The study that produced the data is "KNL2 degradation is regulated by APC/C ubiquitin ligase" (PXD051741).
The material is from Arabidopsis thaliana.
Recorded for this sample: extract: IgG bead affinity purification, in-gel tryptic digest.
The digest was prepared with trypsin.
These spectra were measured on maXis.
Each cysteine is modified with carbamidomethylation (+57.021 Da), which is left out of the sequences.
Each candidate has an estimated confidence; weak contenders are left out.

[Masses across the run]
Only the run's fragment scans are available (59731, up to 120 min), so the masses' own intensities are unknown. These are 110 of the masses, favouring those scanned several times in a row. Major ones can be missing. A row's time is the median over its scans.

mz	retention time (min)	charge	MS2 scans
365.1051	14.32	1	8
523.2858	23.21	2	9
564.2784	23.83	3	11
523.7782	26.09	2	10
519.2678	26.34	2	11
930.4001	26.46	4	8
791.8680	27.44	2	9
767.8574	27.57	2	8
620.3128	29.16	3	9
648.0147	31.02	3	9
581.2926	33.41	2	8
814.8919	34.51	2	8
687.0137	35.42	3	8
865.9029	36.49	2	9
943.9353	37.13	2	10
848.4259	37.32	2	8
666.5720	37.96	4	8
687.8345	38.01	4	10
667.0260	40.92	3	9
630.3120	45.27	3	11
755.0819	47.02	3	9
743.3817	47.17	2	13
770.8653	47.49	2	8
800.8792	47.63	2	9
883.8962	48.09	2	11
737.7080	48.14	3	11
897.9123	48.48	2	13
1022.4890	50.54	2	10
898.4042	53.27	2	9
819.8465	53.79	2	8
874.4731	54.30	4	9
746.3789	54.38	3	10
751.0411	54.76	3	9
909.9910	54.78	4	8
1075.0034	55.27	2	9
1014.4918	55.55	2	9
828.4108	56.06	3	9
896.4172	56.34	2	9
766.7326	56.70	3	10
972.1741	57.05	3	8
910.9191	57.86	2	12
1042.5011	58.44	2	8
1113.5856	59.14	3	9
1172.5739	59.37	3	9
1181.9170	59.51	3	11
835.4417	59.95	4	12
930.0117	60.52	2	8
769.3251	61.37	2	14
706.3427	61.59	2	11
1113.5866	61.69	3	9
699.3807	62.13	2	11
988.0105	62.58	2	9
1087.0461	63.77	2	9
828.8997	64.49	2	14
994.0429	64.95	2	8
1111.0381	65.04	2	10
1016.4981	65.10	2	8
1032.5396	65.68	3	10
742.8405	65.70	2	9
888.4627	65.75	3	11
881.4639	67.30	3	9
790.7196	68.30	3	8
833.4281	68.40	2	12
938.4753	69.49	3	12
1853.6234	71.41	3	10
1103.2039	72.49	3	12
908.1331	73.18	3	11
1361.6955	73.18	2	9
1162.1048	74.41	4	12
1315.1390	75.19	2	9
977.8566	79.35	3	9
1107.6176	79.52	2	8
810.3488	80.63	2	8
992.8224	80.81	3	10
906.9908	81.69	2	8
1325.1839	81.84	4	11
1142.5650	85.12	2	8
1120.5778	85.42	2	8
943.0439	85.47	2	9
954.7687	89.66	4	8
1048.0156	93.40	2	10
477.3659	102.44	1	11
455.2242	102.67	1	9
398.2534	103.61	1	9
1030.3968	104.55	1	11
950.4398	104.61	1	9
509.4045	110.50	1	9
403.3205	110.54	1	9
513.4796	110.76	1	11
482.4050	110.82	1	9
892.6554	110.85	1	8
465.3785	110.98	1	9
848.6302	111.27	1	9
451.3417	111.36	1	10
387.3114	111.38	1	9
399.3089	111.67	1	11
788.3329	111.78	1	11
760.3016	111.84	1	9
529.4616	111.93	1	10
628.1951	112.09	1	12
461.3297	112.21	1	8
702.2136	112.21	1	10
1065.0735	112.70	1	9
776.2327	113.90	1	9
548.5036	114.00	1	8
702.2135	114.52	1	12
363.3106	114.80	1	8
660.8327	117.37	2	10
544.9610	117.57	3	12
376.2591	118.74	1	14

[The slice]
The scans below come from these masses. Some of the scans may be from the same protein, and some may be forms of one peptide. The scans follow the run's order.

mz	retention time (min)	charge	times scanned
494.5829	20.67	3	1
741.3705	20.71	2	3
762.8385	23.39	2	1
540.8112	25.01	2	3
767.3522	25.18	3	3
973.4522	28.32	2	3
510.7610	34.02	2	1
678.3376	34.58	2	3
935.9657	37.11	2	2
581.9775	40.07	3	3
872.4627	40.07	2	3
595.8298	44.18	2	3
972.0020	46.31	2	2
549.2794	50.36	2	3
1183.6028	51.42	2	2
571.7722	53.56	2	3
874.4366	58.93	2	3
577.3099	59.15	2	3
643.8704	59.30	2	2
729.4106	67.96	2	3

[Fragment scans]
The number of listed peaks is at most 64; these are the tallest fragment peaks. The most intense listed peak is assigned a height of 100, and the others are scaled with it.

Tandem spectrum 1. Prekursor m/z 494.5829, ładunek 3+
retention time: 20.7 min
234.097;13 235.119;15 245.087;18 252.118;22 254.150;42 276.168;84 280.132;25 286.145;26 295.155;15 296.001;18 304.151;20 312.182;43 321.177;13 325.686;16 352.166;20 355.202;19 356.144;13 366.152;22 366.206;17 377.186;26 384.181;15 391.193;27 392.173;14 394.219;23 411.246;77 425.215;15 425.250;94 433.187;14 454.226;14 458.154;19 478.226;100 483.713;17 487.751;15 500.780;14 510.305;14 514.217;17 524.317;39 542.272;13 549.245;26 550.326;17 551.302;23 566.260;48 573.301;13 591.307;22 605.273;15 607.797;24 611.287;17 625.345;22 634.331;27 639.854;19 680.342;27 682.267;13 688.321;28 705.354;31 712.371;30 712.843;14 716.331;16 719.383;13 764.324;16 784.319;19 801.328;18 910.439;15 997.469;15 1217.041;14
Fragment ions: 276.168: y2; 391.193: y3; 478.226: y4; 591.307: y5; 705.354: y6; 680.342: b7; 573.301: y5-H2O; 688.321: y6-NH3
Sequence: IPHSSSAPNLSDTR
Conf.: 0.90
Protein: RING-type E3 ubiquitin transferase (T17J13.200, Q9M1Q0)

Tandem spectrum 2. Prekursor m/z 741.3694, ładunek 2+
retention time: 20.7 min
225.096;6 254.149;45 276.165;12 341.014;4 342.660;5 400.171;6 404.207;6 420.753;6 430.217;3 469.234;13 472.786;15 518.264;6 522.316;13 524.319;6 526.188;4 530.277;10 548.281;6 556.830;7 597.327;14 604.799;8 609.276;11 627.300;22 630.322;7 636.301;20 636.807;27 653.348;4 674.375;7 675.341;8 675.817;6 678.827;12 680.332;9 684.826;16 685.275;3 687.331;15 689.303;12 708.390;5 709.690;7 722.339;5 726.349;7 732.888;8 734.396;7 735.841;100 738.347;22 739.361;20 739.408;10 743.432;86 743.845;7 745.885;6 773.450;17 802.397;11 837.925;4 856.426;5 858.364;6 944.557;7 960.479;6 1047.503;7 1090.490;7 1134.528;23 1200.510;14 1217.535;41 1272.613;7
Fragment ions: 276.165: y2; 802.397: y7; 960.479: y9; 1047.503: y10; 1134.528: y11; 636.301: y12^2; 684.826: y13^2; 680.332: b7; 687.331: y6-H2O; 627.300: y12-H2O^2; 675.817: y13-H2O^2; 636.807: y12^2 13C
Sequence: IPHSSSAPNLSDTR
Conf.: 0.99
Protein: RING-type E3 ubiquitin transferase (T17J13.200, Q9M1Q0)

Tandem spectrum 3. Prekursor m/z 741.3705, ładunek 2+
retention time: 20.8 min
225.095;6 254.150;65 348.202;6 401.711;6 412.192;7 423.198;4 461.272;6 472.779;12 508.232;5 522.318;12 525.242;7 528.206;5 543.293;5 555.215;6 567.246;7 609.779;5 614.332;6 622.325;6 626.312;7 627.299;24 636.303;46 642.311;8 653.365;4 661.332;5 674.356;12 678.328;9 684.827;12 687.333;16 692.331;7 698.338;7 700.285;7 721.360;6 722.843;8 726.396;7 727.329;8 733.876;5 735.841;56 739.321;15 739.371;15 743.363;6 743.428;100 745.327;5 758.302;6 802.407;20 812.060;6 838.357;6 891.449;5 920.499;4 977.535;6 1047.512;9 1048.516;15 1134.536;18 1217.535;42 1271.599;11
Same precursor as scan 2 and at about the same time. Recurring here: scan 2's y7, y10, y11, y12^2 and y13^2.
Fragment ions: 802.407: y7; 401.711: y7^2; 1047.512: y10; 1134.536: y11; 1271.599: y12; 636.303: y12^2; 684.827: y13^2; 348.202: b3; 891.449: b9; 687.333: y6-H2O; 627.299: y12-H2O^2
Sequence: IPHSSSAPNLSDTR
Conf.: 0.90
Protein: RING-type E3 ubiquitin transferase (T17J13.200, Q9M1Q0)

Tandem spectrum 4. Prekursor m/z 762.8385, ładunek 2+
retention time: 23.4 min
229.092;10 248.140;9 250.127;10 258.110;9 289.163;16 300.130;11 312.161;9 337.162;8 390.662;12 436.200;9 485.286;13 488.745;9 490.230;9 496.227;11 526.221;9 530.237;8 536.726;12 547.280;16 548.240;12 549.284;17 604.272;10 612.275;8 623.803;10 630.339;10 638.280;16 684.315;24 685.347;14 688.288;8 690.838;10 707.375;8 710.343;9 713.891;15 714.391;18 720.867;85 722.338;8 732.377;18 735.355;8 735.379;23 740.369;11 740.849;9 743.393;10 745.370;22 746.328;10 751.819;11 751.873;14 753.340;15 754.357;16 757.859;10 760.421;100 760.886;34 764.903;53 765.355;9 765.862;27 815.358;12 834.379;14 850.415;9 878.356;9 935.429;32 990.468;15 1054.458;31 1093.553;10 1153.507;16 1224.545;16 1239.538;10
Fragment ions: 834.379: y7; 935.429: y8; 1153.507: y10; 1224.545: y11; 229.092: b2; 300.130: b3; 604.272: y11-NH3^2; 753.340: parent-H2O^2
Sequence: NNAASMTSNEDLEK with an M+1 precursor
Conf.: 0.80
Protein: hypothetical protein (AXX17_At5g41110, A0A178UC79), if the peptide is right

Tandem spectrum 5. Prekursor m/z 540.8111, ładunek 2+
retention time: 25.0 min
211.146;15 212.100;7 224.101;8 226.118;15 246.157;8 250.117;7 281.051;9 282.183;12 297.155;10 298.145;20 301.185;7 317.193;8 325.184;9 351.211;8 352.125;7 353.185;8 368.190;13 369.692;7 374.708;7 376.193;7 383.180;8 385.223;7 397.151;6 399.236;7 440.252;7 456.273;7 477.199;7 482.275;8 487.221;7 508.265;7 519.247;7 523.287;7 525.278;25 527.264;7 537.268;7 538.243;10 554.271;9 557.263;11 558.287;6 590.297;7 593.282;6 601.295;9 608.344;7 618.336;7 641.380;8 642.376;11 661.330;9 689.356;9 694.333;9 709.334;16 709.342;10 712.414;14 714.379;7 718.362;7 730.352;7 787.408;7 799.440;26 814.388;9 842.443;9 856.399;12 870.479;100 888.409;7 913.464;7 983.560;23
Fragment ions: 246.157: y2; 317.193: y3; 641.380: y6; 712.414: y7; 799.440: y8; 870.479: y9; 983.560: y10; 211.146: b2; 282.183: b3; 440.252: b5; 525.278: y5-NH3; 297.155: internal PQA
Sequence: PLASAVPQAAR
Conf.: 0.99
Protein: RING-type E3 ubiquitin transferase (T17J13.200, Q9M1Q0)

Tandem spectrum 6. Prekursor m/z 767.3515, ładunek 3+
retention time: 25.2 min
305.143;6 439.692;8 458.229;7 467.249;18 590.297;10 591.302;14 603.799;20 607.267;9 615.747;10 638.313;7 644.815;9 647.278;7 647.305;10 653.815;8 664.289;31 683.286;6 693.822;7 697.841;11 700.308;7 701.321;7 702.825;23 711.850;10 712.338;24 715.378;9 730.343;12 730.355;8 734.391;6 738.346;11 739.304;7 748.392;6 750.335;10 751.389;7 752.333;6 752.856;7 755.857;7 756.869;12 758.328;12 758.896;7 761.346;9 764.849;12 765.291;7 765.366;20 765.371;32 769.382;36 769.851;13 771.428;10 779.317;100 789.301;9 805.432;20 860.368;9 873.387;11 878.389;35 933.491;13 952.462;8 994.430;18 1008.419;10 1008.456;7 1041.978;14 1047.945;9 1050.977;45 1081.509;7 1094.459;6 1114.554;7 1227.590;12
Fragment ions: 607.267: y5; 664.289: y6; 779.317: y7; 878.389: y8; 439.692: y8^2; 1094.459: y10; 873.387: y16^2; 994.430: y18^2; 1050.977: y19^2; 805.432: b7; 933.491: b8; 467.249: b8^2; 603.799: b11^2; 647.305: b12^2; 860.368: y8-H2O; 739.304: y14-H2O^2; 1041.978: y19-H2O^2; 638.313: b12-H2O^2; 702.825: b13-H2O^2; 752.856: b14-NH3^2; 761.346: parent-H2O^3
Sequence: AQLNQHIQTGDSEVDGSESER
Conf.: 0.99
Protein: RING-type E3 ubiquitin transferase (T17J13.200, Q9M1Q0)

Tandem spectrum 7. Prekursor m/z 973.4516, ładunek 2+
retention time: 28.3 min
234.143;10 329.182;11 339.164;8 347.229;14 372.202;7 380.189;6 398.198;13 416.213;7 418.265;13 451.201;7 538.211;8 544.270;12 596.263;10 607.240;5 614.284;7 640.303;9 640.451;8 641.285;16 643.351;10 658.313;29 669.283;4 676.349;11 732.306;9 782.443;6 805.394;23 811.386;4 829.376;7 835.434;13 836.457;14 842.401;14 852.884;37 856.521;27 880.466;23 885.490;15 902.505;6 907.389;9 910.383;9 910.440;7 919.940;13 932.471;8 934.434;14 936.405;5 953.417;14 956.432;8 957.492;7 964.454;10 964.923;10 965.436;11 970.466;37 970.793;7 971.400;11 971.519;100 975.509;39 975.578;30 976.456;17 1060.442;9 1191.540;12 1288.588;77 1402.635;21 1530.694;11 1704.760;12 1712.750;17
Fragment ions: 234.143: y2; 347.229: y3; 418.265: y4; 676.349: y6; 805.394: y7; 934.434: y8; 1191.540: y10; 596.263: y10^2; 1288.588: y11; 1402.635: y12; 1530.694: y13; 1704.760: y15; 852.884: y15^2; 329.182: b3; 416.213: b4; 544.270: b5; 658.313: b6; 1712.750: b15; 398.198: b4-H2O; 640.303: b6-H2O; 641.285: b6-NH3; 964.454: parent-H2O^2; 964.923: parent-NH3^2
Sequence: LQSSQNPQEEEEEAISK
Conf.: 0.99
Protein: RING-type E3 ubiquitin transferase (T17J13.200, Q9M1Q0)

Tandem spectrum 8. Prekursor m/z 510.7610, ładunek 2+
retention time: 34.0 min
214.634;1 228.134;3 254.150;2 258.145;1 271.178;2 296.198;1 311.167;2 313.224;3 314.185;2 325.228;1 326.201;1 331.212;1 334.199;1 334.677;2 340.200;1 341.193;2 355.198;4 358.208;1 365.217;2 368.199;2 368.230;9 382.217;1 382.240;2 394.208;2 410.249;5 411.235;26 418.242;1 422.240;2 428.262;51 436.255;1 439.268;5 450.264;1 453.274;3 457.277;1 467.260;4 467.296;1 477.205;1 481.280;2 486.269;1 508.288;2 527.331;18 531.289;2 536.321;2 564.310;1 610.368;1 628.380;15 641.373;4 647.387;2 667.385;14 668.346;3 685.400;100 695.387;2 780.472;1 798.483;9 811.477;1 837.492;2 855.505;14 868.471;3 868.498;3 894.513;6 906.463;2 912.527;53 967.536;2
Fragment ions: no assignments
Sequence: not identified

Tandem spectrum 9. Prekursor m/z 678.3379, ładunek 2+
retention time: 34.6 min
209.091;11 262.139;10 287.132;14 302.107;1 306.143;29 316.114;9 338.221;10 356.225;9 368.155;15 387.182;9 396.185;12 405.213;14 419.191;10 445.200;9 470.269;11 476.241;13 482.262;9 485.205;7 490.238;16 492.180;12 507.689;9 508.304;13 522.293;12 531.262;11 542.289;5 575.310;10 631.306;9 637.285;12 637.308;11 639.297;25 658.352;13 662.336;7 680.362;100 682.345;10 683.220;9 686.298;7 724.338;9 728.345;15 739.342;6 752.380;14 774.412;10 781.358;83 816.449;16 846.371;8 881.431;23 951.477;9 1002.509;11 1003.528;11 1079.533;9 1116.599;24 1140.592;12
Fragment ions: 490.238: y6; 637.308: y7; 724.338: y8; 781.358: y9; 951.477: y11; 1079.533: y12; 405.213: b3; 575.310: b5; 531.262: y12-H2O^2
Sequence: YLQAVGSFGGGGSR
Conf.: 0.99
Protein: RING-type E3 ubiquitin transferase (T17J13.200, Q9M1Q0)

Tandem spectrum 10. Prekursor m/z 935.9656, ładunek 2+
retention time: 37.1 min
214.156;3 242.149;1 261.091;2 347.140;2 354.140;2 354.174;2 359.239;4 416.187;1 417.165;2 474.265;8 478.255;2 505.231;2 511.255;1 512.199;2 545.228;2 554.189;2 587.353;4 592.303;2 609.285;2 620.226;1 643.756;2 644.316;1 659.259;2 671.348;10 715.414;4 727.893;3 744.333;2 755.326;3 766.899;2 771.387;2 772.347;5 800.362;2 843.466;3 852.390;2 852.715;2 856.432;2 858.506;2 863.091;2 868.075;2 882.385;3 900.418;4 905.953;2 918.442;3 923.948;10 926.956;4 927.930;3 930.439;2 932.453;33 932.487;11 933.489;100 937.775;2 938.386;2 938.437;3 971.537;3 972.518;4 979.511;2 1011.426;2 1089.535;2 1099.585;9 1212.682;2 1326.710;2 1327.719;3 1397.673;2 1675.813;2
Fragment ions: 359.239: y3; 474.265: y4; 587.353: y5; 715.414: y6; 843.466: y7; 971.537: y8; 1099.585: y9; 1212.682: y10; 1326.710: y11; 727.893: y12^2; 417.165: b4; 545.228: b5; 659.259: b6; 772.347: b7; 900.418: b8; 1397.673: b12; 755.326: b7-NH3; 882.385: b8-H2O; 1011.426: b9-NH3; 926.956: parent-H2O^2; 1327.719: y11 13C
Sequence: SAEEQNLQQQQLDALR
Conf.: 0.99
Protein: RNA-binding motif protein 25 (RBM25, Q8VY15)

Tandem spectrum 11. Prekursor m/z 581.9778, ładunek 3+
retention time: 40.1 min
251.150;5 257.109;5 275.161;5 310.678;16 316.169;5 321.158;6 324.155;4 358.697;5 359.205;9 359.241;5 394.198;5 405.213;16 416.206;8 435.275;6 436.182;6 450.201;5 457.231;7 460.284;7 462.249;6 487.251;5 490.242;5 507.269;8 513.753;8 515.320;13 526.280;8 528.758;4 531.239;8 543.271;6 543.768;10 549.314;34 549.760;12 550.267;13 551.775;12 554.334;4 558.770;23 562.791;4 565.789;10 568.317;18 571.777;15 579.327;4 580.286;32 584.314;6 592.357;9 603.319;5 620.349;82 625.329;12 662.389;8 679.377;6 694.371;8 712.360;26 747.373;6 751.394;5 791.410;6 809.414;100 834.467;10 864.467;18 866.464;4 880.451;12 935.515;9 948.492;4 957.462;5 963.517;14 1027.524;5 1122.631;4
Fragment ions: 625.329: y5; 712.360: y6; 809.414: y7; 405.213: y7^2; 880.451: y8; 1027.524: y9; 562.791: y10^2; 251.150: b2; 435.275: b4; 549.314: b5; 275.161: b5^2; 620.349: b6; 310.678: b6^2; 359.205: b7^2; 864.467: b8; 935.515: b9; 321.158: y2-NH3; 791.410: y7-H2O; 603.319: b6-NH3; 592.357: a6
Sequence: HILANAPFAPSSVTYR
Conf.: 0.99
Protein: Pentatricopeptide repeat-containing protein At1g10270 (GRP23, Q9SY69)

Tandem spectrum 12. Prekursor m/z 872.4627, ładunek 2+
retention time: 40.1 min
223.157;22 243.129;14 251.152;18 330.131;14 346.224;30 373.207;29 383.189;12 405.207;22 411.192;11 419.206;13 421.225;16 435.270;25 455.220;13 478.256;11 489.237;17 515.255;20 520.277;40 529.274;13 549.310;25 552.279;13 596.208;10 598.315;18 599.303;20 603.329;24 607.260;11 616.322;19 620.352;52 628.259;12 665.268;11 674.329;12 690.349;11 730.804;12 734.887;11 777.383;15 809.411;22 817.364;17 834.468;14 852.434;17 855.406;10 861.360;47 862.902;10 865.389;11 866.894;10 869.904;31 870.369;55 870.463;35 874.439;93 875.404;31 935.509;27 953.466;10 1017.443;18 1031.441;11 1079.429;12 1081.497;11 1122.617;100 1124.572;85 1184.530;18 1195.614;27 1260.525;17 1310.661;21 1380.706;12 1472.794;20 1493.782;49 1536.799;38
Same neutral mass as scan 11, at another charge and at about the same time. Shared peaks include scan 11's b2, b4, b5, b6, b9 and y7.
Fragment ions: 809.411: y7; 1124.572: y10; 1195.614: y11; 598.315: y11^2; 1380.706: y13; 1493.782: y14; 251.152: b2; 435.270: b4; 549.310: b5; 620.352: b6; 935.509: b9; 421.225: y3-H2O; 346.224: b3-H2O; 603.329: b6-NH3; 223.157: a2
Sequence: HILANAPFAPSSVTYR
Conf.: 0.90
Protein: Pentatricopeptide repeat-containing protein At1g10270 (GRP23, Q9SY69)

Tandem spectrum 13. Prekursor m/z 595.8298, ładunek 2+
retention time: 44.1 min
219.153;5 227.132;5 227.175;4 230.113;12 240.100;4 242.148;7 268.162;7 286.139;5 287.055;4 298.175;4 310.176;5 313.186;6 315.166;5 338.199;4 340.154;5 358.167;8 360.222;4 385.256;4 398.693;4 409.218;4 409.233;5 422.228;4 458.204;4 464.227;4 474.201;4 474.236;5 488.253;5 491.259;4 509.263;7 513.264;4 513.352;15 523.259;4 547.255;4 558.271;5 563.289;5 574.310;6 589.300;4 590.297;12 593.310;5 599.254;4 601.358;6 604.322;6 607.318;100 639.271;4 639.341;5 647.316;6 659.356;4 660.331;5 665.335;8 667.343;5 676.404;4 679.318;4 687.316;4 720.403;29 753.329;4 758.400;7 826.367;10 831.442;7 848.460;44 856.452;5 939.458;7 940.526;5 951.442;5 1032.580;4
Fragment ions: 409.218: y3; 607.318: y5; 720.403: y6; 848.460: y7; 1032.580: y9; 230.113: b3; 590.297: y5-NH3; 242.148: internal LQ; 286.139: internal PTS; 313.186: internal ALQ
Sequence: SAALQIPTSFR
Conf.: 0.99
Protein: RING-type E3 ubiquitin transferase (T17J13.200, Q9M1Q0)

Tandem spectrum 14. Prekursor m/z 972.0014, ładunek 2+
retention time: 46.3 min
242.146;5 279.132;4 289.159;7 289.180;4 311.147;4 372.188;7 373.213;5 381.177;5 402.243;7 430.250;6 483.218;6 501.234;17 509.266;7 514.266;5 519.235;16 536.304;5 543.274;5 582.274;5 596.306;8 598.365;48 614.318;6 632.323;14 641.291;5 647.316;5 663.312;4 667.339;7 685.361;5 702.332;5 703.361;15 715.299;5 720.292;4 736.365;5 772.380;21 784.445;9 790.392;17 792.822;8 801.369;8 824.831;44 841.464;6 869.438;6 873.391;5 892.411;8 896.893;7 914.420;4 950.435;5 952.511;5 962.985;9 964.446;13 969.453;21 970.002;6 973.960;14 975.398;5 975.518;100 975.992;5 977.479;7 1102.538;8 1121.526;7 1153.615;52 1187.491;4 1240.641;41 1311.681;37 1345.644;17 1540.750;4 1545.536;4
Fragment ions: 289.159: y2; 402.243: y3; 598.365: y5; 784.445: y6; 841.464: y7; 1153.615: y10; 1240.641: y11; 1311.681: y12; 519.235: b6; 632.323: b7; 703.361: b8; 790.392: b9; 1102.538: b12; 1345.644: b14; 952.511: y8-NH3; 501.234: b6-H2O; 614.318: b7-H2O; 685.361: b8-H2O; 772.380: b9-H2O; 869.438: b10-H2O; 962.985: parent-H2O^2
Sequence: TSTASAIASPSQGWPVINR
Conf.: 0.99
Protein: RING-type E3 ubiquitin transferase (T17J13.200, Q9M1Q0)

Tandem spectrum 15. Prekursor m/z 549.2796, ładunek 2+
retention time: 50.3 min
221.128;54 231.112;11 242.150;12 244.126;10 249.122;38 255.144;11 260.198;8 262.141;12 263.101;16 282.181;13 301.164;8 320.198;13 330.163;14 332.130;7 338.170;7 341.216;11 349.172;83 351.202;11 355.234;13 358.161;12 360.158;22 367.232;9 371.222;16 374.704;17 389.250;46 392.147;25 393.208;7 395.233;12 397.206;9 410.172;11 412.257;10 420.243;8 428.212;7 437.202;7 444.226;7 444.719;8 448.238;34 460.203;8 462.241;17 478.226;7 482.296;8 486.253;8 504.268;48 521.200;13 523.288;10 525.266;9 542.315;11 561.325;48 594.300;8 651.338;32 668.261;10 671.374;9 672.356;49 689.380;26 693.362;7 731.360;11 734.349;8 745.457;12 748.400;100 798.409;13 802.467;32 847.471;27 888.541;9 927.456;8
Fragment ions: 260.198: y2; 504.268: y4; 651.338: y5; 798.409: y6; 927.456: y7; 594.300: b5; 486.253: y4-H2O; 244.126: y4-NH3^2
Sequence: AVEFFDELK
Conf.: 0.90
Protein: Pentatricopeptide repeat-containing protein At1g10270 (GRP23, Q9SY69)

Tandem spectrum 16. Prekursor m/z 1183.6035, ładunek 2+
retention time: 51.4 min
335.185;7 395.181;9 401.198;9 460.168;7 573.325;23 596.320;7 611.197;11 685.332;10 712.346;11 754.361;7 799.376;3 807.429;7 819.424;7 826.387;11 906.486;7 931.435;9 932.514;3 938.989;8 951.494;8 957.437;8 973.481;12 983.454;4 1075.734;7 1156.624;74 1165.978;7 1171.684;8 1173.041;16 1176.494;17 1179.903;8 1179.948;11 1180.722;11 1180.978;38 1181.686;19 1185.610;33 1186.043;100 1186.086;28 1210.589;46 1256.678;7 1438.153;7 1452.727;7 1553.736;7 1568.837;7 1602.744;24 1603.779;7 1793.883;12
Fragment ions: 573.325: y5; 1156.624: y11; 685.332: b6; 799.376: b7; 983.454: b9; 1210.589: b11; 1793.883: b17
Sequence: AGQLWENPSQVPQSTGLPISEK
Conf.: 0.60
Protein: hypothetical protein (AXX17_At5g41110, A0A178UC79), if the peptide is right

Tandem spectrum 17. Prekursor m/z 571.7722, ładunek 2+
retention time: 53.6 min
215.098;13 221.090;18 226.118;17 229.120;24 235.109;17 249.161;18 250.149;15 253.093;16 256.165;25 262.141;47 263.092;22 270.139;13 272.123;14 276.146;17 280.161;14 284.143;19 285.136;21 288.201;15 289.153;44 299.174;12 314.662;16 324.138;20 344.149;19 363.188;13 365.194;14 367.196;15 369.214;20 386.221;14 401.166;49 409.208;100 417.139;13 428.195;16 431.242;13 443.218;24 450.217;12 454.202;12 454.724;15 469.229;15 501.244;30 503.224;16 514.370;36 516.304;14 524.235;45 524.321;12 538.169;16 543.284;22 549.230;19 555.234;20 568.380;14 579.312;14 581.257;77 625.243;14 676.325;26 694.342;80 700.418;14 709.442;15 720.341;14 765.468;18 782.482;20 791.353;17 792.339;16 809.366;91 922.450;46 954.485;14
Fragment ions: 262.141: y2; 409.208: y3; 524.235: y4; 581.257: y5; 694.342: y6; 809.366: y7; 922.450: y8; 221.090: b2; 676.325: y6-H2O; 791.353: y7-H2O; 792.339: y7-NH3; 401.166: internal DLGD
Sequence: GYLDLGDFDK
Conf.: 0.99
Protein: Pentatricopeptide repeat-containing protein At1g10270 (GRP23, Q9SY69)

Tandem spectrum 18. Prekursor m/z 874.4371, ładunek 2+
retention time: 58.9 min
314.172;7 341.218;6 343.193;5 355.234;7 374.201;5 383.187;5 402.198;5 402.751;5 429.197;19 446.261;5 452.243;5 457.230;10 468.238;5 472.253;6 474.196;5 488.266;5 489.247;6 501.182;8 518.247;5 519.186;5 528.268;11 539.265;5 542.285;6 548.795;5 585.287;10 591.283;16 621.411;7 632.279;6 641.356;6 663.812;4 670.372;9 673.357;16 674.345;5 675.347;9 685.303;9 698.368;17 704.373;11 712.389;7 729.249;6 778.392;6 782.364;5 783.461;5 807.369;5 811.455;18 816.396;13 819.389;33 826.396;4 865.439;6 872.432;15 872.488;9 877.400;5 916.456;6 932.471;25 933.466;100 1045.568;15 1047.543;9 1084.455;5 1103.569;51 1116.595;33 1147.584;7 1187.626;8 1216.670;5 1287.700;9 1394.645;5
Fragment ions: 591.283: y5; 704.373: y6; 819.389: y7; 932.471: y8; 1045.568: y9; 1116.595: y10; 1187.626: y11; 632.279: b7; 816.396: b9; 685.303: b8-H2O; 865.439: parent-H2O^2
Sequence: LGDGSMAALLDLNNSTR
Conf.: 0.90
Protein: RING-type E3 ubiquitin transferase (T17J13.200, Q9M1Q0)

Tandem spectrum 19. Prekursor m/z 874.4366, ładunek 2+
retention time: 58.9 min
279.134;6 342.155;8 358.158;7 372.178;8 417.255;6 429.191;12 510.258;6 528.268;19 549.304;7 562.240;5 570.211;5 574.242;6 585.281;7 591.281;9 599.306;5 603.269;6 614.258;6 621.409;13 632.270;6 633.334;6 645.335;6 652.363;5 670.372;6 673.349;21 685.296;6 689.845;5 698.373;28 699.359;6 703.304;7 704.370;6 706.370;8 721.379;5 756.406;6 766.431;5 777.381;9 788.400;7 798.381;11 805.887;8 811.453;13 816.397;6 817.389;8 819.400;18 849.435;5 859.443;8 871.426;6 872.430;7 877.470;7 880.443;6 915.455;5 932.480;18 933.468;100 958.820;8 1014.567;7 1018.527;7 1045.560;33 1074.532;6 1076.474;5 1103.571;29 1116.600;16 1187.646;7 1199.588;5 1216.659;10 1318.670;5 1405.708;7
Same precursor as scan 18 and at about the same time. The peaks in common include scan 18's b9, y5, y6, y7, y8, y9, y10 and y11.
Fragment ions: 591.281: y5; 704.370: y6; 819.400: y7; 932.480: y8; 1045.560: y9; 1116.600: y10; 1187.646: y11; 1318.670: y12; 1405.708: y13; 632.270: b7; 703.304: b8; 816.397: b9; 915.455: y8-NH3; 614.258: b7-H2O; 685.296: b8-H2O; 798.381: b9-H2O; 788.400: a9
Sequence: LGDGSMAALLDLNNSTR
Conf.: 0.99
Protein: RING-type E3 ubiquitin transferase (T17J13.200, Q9M1Q0)

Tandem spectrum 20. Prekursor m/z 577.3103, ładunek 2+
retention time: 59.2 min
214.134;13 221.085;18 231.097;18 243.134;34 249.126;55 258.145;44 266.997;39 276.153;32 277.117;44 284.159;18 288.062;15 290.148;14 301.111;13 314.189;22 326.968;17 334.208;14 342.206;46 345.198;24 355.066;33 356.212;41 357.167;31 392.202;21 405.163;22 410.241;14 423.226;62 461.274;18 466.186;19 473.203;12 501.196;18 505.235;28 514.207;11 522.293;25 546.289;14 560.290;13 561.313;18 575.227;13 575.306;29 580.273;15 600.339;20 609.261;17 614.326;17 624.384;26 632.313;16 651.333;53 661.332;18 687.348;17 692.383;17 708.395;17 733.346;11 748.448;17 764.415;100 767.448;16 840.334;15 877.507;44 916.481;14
Fragment ions: 276.153: y2; 423.226: y3; 522.293: y4; 651.333: y5; 764.415: y6; 877.507: y7; 277.117: b2; 258.145: y2-H2O; 614.326: b5-H2O; 249.126: a2
Sequence: EFIIEVFEK
Conf.: 0.99
Protein: Pentatricopeptide repeat-containing protein At1g10270 (GRP23, Q9SY69)

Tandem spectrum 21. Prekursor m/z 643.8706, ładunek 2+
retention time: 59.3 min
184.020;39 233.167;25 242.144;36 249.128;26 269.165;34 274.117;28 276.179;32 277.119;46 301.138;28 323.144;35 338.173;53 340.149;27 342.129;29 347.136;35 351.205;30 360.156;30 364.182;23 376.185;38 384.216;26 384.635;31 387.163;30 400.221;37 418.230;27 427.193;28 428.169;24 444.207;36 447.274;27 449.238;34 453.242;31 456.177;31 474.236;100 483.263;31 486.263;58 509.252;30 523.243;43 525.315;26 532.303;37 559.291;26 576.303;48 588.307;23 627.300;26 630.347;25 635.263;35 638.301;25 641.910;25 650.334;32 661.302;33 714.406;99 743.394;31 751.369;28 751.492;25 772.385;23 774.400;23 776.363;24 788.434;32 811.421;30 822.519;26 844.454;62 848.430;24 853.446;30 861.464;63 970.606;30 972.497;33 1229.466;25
Fragment ions: no assignments
Sequence: unknown

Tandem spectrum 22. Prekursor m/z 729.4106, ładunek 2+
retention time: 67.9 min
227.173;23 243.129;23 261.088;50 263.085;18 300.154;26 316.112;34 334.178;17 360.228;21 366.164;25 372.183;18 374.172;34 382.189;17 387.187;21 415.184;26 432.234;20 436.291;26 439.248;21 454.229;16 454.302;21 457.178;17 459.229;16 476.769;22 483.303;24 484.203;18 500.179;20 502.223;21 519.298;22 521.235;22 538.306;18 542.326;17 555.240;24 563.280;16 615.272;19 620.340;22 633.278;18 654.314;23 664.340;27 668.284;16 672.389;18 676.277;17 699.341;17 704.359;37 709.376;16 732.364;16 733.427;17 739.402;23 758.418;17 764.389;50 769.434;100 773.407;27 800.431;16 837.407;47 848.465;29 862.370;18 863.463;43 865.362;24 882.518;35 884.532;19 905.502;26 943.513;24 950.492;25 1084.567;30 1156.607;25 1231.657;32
Fragment ions: 672.389: y5; 769.434: y6; 882.518: y7; 1084.567: y9; 1231.657: y10; 227.173: b2
Sequence: ILFSDLPPLWTR
Conf.: 0.90
Protein: Protein kinase superfamily protein (At4g24100, A0A1P8B4A5)

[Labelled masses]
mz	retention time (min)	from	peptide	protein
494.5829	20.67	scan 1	IPHSSSAPNLSDTR	T17J13.200
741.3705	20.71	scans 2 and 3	IPHSSSAPNLSDTR	T17J13.200
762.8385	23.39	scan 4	NNAASMTSNEDLEK with an M+1 precursor (uncertain)	hypothetical protein (A0A178UC79), if the peptide is right
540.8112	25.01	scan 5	PLASAVPQAAR	T17J13.200
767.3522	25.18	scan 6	AQLNQHIQTGDSEVDGSESER	T17J13.200
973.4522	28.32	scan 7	LQSSQNPQEEEEEAISK	T17J13.200
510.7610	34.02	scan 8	unlabelled	-
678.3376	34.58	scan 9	YLQAVGSFGGGGSR	T17J13.200
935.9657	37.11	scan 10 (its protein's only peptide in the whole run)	SAEEQNLQQQQLDALR	RBM25 (rests on one peptide)
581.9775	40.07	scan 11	HILANAPFAPSSVTYR	GRP23
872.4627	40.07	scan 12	HILANAPFAPSSVTYR	GRP23
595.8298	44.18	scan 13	SAALQIPTSFR	T17J13.200
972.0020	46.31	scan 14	TSTASAIASPSQGWPVINR	T17J13.200
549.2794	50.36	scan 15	AVEFFDELK	GRP23
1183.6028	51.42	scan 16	AGQLWENPSQVPQSTGLPISEK (uncertain)	hypothetical protein (A0A178UC79), if the peptide is right
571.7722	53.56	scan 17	GYLDLGDFDK	GRP23
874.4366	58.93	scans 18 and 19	LGDGSMAALLDLNNSTR	T17J13.200
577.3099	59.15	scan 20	EFIIEVFEK	GRP23
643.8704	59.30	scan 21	unlabelled	-
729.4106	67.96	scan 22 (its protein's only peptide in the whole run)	ILFSDLPPLWTR	Protein kinase superfamily protein (A0A1P8B4A5) (rests on one peptide)

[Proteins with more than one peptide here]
- Scans 1, 2, 3, 5, 6, 7, 9, 13, 14, 18 and 19: 8 peptides of RING-type E3 ubiquitin transferase (T17J13.200, Q9M1Q0). These scans cover residues 171-191, 292-302, 391-404, 442-460, 506-516, 521-534, 705-721 and 760-776 of its 812 residues.
- Scans 11, 12, 15, 17 and 20: 4 peptides of Pentatricopeptide repeat-containing protein At1g10270 (GRP23, Q9SY69). These scans cover residues 241-256, 296-314 and 580-588 of its 913 residues.